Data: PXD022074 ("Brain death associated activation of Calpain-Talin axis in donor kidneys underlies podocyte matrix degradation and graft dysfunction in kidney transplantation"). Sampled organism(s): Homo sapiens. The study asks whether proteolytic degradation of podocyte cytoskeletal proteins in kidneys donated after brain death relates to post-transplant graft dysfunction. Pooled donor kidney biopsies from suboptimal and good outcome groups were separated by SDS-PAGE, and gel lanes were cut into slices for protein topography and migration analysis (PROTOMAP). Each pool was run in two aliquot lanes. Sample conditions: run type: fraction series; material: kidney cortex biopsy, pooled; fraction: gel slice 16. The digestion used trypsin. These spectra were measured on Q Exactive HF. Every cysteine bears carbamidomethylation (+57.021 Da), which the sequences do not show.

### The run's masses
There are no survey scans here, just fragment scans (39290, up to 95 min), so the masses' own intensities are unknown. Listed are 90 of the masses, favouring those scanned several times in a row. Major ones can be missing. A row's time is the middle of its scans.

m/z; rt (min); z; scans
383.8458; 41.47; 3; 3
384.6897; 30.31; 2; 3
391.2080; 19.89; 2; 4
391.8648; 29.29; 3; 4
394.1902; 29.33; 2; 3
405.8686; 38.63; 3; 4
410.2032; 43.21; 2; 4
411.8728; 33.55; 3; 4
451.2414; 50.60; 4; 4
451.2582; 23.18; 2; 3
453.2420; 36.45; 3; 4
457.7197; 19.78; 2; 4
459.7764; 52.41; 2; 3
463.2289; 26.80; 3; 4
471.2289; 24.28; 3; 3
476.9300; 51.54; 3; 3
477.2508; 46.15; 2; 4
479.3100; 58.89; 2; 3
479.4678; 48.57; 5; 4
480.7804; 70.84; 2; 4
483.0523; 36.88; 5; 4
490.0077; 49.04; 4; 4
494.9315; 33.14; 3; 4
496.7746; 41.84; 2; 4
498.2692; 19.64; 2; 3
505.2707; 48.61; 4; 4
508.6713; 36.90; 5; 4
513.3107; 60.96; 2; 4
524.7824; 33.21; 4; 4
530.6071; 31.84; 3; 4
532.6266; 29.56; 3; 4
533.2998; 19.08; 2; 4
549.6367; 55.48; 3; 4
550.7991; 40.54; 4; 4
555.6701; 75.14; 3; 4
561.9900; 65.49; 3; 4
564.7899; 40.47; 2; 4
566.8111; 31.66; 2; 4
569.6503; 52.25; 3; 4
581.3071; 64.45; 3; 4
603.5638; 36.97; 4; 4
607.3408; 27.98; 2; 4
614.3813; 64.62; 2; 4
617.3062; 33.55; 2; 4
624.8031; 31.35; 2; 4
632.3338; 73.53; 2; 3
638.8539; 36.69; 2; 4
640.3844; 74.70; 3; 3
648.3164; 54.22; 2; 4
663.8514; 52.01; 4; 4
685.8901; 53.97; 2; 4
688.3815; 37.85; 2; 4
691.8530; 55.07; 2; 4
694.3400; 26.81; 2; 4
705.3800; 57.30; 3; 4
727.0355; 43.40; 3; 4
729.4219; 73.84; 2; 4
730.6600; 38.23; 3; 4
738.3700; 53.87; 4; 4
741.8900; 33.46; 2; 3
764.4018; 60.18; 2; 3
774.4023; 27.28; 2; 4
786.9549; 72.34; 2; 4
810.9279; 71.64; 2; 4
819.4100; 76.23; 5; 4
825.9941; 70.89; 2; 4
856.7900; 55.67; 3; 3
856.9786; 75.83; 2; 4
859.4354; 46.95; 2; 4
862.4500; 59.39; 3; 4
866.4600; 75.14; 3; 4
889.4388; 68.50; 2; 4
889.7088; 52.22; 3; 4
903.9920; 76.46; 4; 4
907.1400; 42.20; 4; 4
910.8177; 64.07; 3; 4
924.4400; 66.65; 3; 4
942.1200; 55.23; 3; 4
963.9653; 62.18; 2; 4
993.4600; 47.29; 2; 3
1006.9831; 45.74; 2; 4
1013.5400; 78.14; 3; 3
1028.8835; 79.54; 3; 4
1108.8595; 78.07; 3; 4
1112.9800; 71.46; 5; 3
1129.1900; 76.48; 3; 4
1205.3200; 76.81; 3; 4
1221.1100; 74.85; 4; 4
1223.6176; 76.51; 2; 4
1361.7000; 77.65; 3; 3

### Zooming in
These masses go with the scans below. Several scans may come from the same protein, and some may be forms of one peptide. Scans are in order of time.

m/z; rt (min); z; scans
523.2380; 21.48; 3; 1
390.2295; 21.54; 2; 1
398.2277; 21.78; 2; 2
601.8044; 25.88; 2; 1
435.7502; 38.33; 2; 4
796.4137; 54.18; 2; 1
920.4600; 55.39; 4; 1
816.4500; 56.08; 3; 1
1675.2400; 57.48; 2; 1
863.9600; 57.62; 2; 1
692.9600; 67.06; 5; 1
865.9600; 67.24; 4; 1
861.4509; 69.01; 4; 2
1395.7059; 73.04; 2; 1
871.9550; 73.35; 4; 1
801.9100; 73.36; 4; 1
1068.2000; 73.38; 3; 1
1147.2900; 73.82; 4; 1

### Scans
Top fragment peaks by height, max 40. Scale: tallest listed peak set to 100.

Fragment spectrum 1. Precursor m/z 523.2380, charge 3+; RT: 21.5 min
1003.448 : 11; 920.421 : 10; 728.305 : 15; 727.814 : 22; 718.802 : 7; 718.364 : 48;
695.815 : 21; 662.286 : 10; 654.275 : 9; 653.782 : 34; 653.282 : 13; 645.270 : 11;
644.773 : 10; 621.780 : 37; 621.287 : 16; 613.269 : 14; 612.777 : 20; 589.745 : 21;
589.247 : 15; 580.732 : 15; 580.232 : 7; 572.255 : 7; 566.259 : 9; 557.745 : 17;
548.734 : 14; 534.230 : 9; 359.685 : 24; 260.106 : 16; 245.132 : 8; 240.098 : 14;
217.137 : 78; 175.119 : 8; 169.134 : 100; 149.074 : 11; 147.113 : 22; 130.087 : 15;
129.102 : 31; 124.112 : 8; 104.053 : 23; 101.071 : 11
Match: IMQQM(+15.99)SDHRYDK (0.99)
Interpreted peaks: 101.071 is Q immonium, 104.053 is M immonium, 129.102 is y1-H2O, 130.087 is y1-NH3, 147.113 is y1, 217.137 is a2, 245.132 is b2, 260.106 is int(MQ), 359.685 is y5²⁺, 534.230 is y8²⁺, 572.255 is b9²⁺, 589.247 is y9-H2O²⁺, 589.745 is y9-NH3²⁺, 644.773 is b10-H2O²⁺, 645.270 is b10-NH3²⁺, 653.282 is y10-H2O²⁺, 653.782 is b10²⁺, 662.286 is y10²⁺, 695.815 is y11-CH4SO²⁺, 718.364 is y5, 718.802 is y11-H2O²⁺, 727.814 is y11²⁺, 920.421 is y7

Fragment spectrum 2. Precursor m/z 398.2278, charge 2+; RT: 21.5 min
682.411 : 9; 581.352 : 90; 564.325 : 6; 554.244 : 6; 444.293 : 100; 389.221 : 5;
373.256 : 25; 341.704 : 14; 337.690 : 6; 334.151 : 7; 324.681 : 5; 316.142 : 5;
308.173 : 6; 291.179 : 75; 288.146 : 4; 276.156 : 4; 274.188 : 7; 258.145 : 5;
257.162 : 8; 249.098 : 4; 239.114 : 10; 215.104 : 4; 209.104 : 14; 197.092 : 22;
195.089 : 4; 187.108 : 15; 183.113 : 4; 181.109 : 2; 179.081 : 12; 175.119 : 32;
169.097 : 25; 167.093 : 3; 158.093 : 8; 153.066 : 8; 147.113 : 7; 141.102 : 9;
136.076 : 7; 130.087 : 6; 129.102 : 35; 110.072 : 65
Match: (+42.01)-ATHAVVR (0.90)
Interpreted peaks: 110.072 is H immonium, 158.093 is y1-NH3, 175.119 is y1, 181.109 is int(HA-CO), 187.108 is a2, 197.092 is b2-H2O, 209.104 is int(HA), 215.104 is b2, 239.114 is int(TH), 257.162 is y2-NH3, 274.188 is y2, 291.179 is y5²⁺, 308.173 is int(HAV), 334.151 is b3-H2O, 341.704 is y6²⁺, 373.256 is y3, 389.221 is precursor-H2O²⁺, 444.293 is y4, 564.325 is y5-NH3, 581.352 is y5

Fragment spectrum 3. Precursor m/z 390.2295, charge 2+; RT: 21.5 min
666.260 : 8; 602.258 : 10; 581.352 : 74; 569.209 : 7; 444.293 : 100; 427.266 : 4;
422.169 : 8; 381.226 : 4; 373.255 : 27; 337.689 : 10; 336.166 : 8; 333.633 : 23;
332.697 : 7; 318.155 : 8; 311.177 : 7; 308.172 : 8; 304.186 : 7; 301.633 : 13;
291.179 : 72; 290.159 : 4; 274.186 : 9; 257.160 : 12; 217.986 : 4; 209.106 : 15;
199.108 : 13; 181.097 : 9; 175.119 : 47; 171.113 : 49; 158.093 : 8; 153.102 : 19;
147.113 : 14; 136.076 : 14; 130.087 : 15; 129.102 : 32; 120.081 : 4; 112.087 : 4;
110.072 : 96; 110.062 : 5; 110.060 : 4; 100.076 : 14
Relative to scan 2, this peptide measures about 16.00 Da lighter. The peaks in common include scan 2's y1, y2, y3, y4, y5 and y5²⁺. Shifted by that mass: scan 2's b2 to 199.108.
Match: (+26.02)-ATHAVVR (0.85)
Interpreted peaks: 110.072 is H immonium, 112.087 is R-NH3 immonium, 158.093 is y1-NH3, 171.113 is a2, 175.119 is y1, 181.097 is b2-H2O, 199.108 is b2, 257.160 is y2-NH3, 274.186 is y2, 291.179 is y5²⁺, 308.172 is a3, 318.155 is b3-H2O, 332.697 is y6-H2O²⁺, 336.166 is b3, 373.255 is y3, 381.226 is precursor-H2O²⁺, 427.266 is y4-NH3, 444.293 is y4, 581.352 is y5

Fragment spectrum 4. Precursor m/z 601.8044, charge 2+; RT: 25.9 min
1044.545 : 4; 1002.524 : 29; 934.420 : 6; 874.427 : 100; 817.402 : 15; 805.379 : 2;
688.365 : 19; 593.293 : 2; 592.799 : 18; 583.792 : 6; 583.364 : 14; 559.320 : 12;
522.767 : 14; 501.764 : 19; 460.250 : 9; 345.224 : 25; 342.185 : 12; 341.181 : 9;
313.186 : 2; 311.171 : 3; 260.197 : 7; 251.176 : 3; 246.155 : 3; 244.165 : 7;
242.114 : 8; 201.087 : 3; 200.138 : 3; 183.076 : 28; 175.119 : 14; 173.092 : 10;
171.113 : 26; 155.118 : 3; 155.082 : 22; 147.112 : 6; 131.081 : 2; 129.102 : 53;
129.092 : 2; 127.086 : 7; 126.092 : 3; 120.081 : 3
Match: (+42.01)-SAKGEEVDVAR (0.85)
Interpreted peaks: 171.113 is int(VA), 173.092 is a2, 175.119 is y1, 183.076 is b2-H2O, 200.138 is int(AK), 201.087 is b2, 246.155 is y2, 311.171 is b3-H2O, 345.224 is y3, 460.250 is y4, 501.764 is y9²⁺, 559.320 is y5, 592.799 is precursor-H2O²⁺, 593.293 is precursor-NH3²⁺, 688.365 is y6, 817.402 is y7, 874.427 is y8, 1002.524 is y9

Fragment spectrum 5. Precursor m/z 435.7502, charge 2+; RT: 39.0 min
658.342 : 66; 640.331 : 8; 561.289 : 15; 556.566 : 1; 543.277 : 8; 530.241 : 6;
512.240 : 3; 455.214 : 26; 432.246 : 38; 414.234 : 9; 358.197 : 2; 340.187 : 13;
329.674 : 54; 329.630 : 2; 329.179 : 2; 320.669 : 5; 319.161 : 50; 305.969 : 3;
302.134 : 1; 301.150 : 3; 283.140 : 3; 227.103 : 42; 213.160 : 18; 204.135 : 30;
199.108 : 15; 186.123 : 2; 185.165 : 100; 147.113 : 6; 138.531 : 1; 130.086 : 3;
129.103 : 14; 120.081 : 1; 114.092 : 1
Match: unknown

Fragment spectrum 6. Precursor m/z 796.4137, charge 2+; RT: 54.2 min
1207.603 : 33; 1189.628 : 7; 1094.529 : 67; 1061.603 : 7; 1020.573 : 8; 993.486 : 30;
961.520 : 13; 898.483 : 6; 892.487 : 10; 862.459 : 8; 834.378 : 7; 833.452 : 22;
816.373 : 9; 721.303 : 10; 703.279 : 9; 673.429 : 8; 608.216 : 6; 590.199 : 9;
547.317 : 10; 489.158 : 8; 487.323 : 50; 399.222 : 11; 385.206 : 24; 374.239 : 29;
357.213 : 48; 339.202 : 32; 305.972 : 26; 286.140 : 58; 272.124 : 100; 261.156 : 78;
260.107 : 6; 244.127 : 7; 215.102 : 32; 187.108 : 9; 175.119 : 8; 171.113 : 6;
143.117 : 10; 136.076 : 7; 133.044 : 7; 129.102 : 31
Match: VDGLLTCCSVLINK (0.99)
Interpreted peaks: 129.102 is y1-H2O, 133.044 is C(cam) immonium, 143.117 is int(GL-CO), 171.113 is int(GL), 187.108 is a2, 215.102 is b2, 244.127 is a3, 261.156 is y2, 272.124 is b3, 286.140 is int(DGL), 357.213 is y3-NH3, 374.239 is y3, 385.206 is b4, 399.222 is int(DGLL), 487.323 is y4, 673.429 is y6, 833.452 is y7, 993.486 is y8, 1094.529 is y9, 1207.603 is y10

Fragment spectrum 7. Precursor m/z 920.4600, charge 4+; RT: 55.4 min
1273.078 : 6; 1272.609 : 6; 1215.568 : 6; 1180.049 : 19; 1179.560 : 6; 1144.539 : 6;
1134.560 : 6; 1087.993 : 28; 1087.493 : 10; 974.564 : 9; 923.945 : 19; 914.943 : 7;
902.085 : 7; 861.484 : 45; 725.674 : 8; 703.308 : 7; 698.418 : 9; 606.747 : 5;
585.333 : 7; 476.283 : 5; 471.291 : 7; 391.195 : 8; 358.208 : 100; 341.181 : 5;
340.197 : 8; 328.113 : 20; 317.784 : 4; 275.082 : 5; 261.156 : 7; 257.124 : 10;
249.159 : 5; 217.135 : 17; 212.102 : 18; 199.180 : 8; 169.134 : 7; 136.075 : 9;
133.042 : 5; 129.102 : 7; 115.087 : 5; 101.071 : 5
Match: IMQQMSDHRYDKLTVPDDIAANCIYLNIPNK via the M+2 peak (0.60); else IMQQ(+0.98)MSDHRYDKLTVPDDIAANCIYLNIPNK via the M+1 peak (0.10); else IMQ(+0.98)QMSDHRYDKLTVPDDIAANCIYLNIPNK via the M+1 peak (0.10); else IMQQMSDHRYDKLTVPDDIAAN(+0.98)CIYLNIPNK via the M+1 peak (0.05)
The 1 Da shift has two readings: isotope or deamidation.
Interpreted peaks, taking the likeliest candidate: 101.071 is Q immonium, 129.102 is y1-H2O, 133.042 is C(cam) immonium, 136.075 is Y immonium, 212.102 is int(PN), 217.135 is a2, 257.124 is int(QQ), 261.156 is y2, 275.082 is int(NC), 328.113 is int(PDD), 340.197 is y3-H2O, 341.181 is y3-NH3, 358.208 is y3, 391.195 is int(YLN), 471.291 is y4, 585.333 is y5, 698.418 is y6, 703.308 is b11²⁺, 861.484 is y7, 914.943 is b15-H2O²⁺, 923.945 is b15²⁺, 974.564 is y8, 1087.493 is b18²⁺, 1087.993 is b18²⁺ M+1, 1179.560 is b20²⁺

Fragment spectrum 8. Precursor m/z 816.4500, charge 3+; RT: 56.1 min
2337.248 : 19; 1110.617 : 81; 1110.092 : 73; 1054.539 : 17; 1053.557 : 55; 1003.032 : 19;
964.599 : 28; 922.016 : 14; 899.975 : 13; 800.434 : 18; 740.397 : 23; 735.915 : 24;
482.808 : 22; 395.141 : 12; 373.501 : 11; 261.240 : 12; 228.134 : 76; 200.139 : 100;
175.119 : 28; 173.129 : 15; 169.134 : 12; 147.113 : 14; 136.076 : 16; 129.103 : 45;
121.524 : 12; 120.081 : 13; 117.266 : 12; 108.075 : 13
Match: NILTYNKEFPFDVQPVPLRR via the M+1 peak (0.90)
Interpreted peaks: 120.081 is F immonium, 136.076 is Y immonium, 175.119 is y1, 200.139 is a2, 228.134 is b2, 482.808 is y8²⁺, 735.915 is y12²⁺, 800.434 is y13²⁺, 964.599 is y8, 1003.032 is y16²⁺, 1053.557 is y17²⁺, 1110.092 is y18²⁺

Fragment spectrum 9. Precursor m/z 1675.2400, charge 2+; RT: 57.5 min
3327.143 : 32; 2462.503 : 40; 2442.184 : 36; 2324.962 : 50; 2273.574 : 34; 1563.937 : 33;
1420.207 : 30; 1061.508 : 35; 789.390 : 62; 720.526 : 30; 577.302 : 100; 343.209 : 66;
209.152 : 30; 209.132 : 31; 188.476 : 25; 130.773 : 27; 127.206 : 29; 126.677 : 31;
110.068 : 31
Match: ILAPGEEENLEFEEDEEEGGAGAGSPDSFPAR via the M+1 peak (0.55); else ILAPGEEEN(+0.98)LEFEEDEEEGGAGAGSPDSFPAR (0.05)
The 1 Da shift has two readings: isotope or deamidation.
Interpreted peaks, taking the likeliest candidate: 343.209 is y3, 577.302 is y5, 789.390 is y7, 1061.508 is y11

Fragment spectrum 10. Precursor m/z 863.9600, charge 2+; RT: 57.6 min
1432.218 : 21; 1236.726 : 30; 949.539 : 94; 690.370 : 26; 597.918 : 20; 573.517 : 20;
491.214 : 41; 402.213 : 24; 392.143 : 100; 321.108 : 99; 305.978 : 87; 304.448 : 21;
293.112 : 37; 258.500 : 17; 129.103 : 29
Match: (+42.01)-DYAVSTVPVADGLHLK (0.40)
Interpreted peaks: 129.103 is y1-H2O, 293.112 is a2, 321.108 is b2, 392.143 is b3, 491.214 is b4, 949.539 is y9

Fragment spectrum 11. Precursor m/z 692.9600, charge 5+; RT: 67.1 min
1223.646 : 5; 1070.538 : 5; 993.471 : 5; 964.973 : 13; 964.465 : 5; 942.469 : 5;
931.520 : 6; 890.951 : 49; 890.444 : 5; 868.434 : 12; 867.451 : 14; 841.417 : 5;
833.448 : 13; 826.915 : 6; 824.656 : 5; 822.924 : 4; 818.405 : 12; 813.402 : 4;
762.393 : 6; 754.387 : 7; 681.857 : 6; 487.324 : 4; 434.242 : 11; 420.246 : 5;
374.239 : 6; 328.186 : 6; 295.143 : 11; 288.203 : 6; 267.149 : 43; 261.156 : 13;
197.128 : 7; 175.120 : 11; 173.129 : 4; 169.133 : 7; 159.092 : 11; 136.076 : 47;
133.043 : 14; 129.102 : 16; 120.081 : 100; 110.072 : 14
Match: LKDHM(+15.99)LIPVSMSELEKVDGLLTCCSVLINK via the M+2 peak (0.60)
Interpreted peaks: 110.072 is H immonium, 129.102 is y1-H2O, 133.043 is C(cam) immonium, 261.156 is y2, 374.239 is y3, 434.242 is b7²⁺, 487.324 is y4, 754.387 is b6, 833.448 is y7, 993.471 is y8

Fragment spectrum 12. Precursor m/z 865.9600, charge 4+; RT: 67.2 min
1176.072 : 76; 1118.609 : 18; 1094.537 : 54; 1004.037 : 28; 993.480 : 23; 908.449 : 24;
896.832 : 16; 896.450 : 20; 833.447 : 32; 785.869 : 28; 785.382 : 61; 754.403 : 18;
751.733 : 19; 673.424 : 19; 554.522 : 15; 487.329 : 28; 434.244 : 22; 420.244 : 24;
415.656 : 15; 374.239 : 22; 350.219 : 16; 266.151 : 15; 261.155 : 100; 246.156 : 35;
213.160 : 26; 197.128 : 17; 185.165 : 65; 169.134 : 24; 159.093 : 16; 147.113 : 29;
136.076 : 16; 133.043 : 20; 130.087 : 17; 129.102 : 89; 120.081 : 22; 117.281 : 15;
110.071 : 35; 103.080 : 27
Match: LKDHM(+15.99)LIPVSMSELEKVDGLLTCCSVLINK via the M+2 peak (0.85); else LKDHMLIPVSM(+15.99)SELEKVDGLLTCCSVLINK via the M+2 peak (0.05)
The fragments leave the site open.
Interpreted peaks, taking the likeliest candidate: 110.071 is H immonium, 129.102 is y1-H2O, 130.087 is y1-NH3, 133.043 is C(cam) immonium, 147.113 is y1, 261.155 is y2, 374.239 is y3, 434.244 is b7²⁺, 487.329 is y4, 673.424 is y6, 754.403 is b6, 833.447 is y7, 993.480 is y8, 1094.537 is y9

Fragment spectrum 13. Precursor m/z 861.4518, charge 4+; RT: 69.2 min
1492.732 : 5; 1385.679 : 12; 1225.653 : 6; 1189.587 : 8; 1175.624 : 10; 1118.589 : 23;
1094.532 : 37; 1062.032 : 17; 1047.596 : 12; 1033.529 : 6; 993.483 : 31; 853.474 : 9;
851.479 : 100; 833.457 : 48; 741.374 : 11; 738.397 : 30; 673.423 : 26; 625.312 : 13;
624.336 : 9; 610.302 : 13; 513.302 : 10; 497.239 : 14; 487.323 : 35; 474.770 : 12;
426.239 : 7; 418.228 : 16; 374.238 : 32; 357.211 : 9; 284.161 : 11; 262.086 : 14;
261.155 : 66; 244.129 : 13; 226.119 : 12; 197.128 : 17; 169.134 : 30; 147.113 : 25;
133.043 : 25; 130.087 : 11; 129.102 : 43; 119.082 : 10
Relative to scan 6, the neutral mass is about 1850.97 Da heavier. Shared peaks include that scan's y2, y3, y4, y6, y7, y8 and y9.
Match: LKDHMLIPVSMSELEKVDGLLTCCSVLINK (0.99)
Interpreted peaks: 129.102 is y1-H2O, 130.087 is y1-NH3, 133.043 is C(cam) immonium, 147.113 is y1, 169.134 is int(PV-CO), 197.128 is int(PV), 244.129 is y2-NH3, 261.155 is y2, 262.086 is int(TC), 284.161 is int(PVS), 357.211 is b3, 374.238 is y3, 426.239 is b7²⁺, 474.770 is b8²⁺, 487.323 is y4, 497.239 is y8²⁺, 624.336 is b11-H2O²⁺, 625.312 is b5, 673.423 is y6, 738.397 is b6, 741.374 is b13²⁺, 833.457 is y7, 851.479 is b7, 993.483 is y8, 1033.529 is b18²⁺, 1047.596 is b9, 1062.032 is b19²⁺, 1094.532 is y9, 1118.589 is b20²⁺, 1189.587 is y10-H2O, 1225.653 is b22²⁺, 1385.679 is b24²⁺, 1492.732 is y13

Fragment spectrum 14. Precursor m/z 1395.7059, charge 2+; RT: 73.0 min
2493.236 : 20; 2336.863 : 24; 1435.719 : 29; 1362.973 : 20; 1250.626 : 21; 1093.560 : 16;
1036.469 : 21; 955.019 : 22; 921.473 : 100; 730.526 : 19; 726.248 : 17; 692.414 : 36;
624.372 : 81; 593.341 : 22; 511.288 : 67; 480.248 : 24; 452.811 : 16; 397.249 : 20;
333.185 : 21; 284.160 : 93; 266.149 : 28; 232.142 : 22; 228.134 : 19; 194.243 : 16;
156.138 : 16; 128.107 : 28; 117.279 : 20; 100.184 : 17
Match: (+42.01)-LQLNIVEMKDENATLDGGDVLFTGR (0.90)
Interpreted peaks: 128.107 is a1, 228.134 is int(LN), 232.142 is y2, 266.149 is b2-H2O, 284.160 is b2, 333.185 is y3, 397.249 is b3, 480.248 is y4, 511.288 is b4, 593.341 is y5, 624.372 is b5, 692.414 is y6, 921.473 is y9, 1250.626 is y12, 1435.719 is y14

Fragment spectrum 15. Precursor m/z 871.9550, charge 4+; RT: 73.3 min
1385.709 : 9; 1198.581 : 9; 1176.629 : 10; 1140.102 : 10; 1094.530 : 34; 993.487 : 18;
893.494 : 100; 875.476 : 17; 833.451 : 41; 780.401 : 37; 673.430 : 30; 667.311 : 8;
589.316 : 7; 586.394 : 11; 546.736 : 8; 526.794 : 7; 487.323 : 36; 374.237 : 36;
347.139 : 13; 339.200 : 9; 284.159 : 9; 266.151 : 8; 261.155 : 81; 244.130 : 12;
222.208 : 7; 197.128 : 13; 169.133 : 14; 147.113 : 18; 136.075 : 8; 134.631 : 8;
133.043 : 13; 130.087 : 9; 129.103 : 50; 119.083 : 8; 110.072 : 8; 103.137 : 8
Match: (+26.02)-LKDHM(+15.99)LIPVSMSELEKVDGLLTCCSVLINK (0.35)
Interpreted peaks: 110.072 is H immonium, 129.103 is y1-H2O, 130.087 is y1-NH3, 133.043 is C(cam) immonium, 147.113 is y1, 169.133 is int(PV-CO), 197.128 is int(PV), 244.130 is y2-NH3, 261.155 is y2, 266.151 is int(PVS-H2O), 284.159 is int(PVS), 347.139 is int(CSV), 374.237 is y3, 487.323 is y4, 586.394 is y5, 667.311 is b5, 673.430 is y6, 780.401 is b6, 833.451 is y7, 875.476 is b7-H2O, 893.494 is b7, 993.487 is y8, 1094.530 is y9, 1176.629 is b10, 1198.581 is y21²⁺

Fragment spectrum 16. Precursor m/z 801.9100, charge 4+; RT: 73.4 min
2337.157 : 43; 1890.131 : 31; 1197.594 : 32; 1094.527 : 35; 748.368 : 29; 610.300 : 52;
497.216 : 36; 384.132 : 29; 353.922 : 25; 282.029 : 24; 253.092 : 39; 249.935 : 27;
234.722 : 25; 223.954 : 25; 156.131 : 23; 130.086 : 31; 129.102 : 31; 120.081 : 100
Match: DHMLIPVSMSELEKVDGLLTCCSVLINK via the M+3 peak (0.60)
Interpreted peaks: 129.102 is y1-H2O, 130.086 is y1-NH3, 253.092 is b2, 384.132 is b3, 497.216 is b4, 610.300 is b5, 1094.527 is y9

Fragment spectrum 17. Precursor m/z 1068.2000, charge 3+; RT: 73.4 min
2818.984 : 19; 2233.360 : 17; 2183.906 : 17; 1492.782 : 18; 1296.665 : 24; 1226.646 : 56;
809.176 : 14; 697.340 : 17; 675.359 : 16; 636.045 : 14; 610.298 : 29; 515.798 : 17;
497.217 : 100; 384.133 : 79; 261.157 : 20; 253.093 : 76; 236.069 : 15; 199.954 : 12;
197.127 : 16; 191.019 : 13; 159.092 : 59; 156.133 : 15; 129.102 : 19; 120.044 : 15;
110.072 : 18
Match: DHMLIPVSMSELEKVDGLLTCCSVLINK via the M+1 peak (0.60)
Interpreted peaks: 110.072 is H immonium, 129.102 is y1-H2O, 197.127 is int(PV), 253.093 is b2, 261.157 is y2, 384.133 is b3, 497.217 is b4, 610.298 is b5, 1296.665 is y23²⁺

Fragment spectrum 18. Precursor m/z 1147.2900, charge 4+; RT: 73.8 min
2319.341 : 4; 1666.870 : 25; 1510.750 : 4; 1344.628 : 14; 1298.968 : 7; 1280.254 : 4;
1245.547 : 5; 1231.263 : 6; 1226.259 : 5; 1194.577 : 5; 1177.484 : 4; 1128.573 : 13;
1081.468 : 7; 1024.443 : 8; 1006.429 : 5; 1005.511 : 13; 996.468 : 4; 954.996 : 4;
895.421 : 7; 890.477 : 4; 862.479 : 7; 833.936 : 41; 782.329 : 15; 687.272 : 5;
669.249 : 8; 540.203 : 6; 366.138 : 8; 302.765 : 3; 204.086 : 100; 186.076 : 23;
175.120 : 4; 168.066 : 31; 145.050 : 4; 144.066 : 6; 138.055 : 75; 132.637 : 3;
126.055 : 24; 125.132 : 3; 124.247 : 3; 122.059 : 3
Match: ADTHDEILEGLNFN(+892.32)LTEIPEAQIHEGFQELLR via the M+2 peak (0.90)
Interpreted peaks: 138.055 is oxonium HexNAc fragment, 144.066 is oxonium HexNAc fragment, 168.066 is oxonium HexNAc-2H2O, 175.120 is y1, 186.076 is oxonium HexNAc-H2O, 204.086 is oxonium HexNAc, 366.138 is oxonium HexHexNAc, 540.203 is b5, 669.249 is b6, 782.329 is b7, 833.936 is y14²⁺, 862.479 is y7, 890.477 is y15²⁺, 895.421 is b8, 954.996 is y16²⁺, 996.468 is a9, 1005.511 is y17²⁺, 1006.429 is b9-H2O, 1024.443 is b9, 1081.468 is b10, 1128.573 is y9, 1194.577 is b11, 1231.263 is Y0³⁺, 1298.968 is Y1³⁺, 1666.870 is y14

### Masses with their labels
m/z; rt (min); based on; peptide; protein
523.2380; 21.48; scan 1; IMQQM(+15.99)SDHRYDK; DDAH1
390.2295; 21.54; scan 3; (+26.02)-ATHAVVR; DDAH1
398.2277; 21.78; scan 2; (+42.01)-ATHAVVR; DDAH1
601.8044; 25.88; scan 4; (+42.01)-SAKGEEVDVAR; DDAH1
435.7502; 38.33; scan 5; unassigned; -
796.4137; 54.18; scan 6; VDGLLTCCSVLINK; DDAH1
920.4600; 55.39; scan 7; IMQQMSDHRYDKLTVPDDIAANCIYLNIPNK via the M+2 peak (uncertain); DDAH1
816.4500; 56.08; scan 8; NILTYNKEFPFDVQPVPLRR via the M+1 peak; AIDA
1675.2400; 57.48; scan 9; ILAPGEEENLEFEEDEEEGGAGAGSPDSFPAR via the M+1 peak (uncertain); AIDA, if the peptide is right
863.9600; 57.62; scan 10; (+42.01)-DYAVSTVPVADGLHLK (only a guess); DDAH1, if the peptide is right
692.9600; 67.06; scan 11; LKDHM(+15.99)LIPVSMSELEKVDGLLTCCSVLINK via the M+2 peak (uncertain); DDAH1, if the peptide is right
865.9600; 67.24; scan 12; LKDHM(+15.99)LIPVSMSELEKVDGLLTCCSVLINK via the M+2 peak (site uncertain); DDAH1
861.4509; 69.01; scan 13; LKDHMLIPVSMSELEKVDGLLTCCSVLINK; DDAH1
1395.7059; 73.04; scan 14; (+42.01)-LQLNIVEMKDENATLDGGDVLFTGR; DDAH1
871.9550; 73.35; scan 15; (+26.02)-LKDHM(+15.99)LIPVSMSELEKVDGLLTCCSVLINK (only a guess); DDAH1, if the peptide is right
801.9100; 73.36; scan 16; DHMLIPVSMSELEKVDGLLTCCSVLINK via the M+3 peak (uncertain); DDAH1, if the peptide is right
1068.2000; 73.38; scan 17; DHMLIPVSMSELEKVDGLLTCCSVLINK via the M+1 peak (uncertain); DDAH1, if the peptide is right
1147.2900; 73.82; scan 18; ADTHDEILEGLNFN(+892.32)LTEIPEAQIHEGFQELLR via the M+2 peak; SERPINA1

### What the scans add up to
- Scans 1, 2, 3, 4, 6, 7, 12, 13 and 14: 7 peptides of N(G),N(G)-dimethylarginine dimethylaminohydrolase 1 (DDAH1, O94760). These scans cover residues 13-19, 32-42, 112-136, 200-230 and 252-281 of its 285 residues. Scans 10, 11, 15, 16 and 17 may belong here too.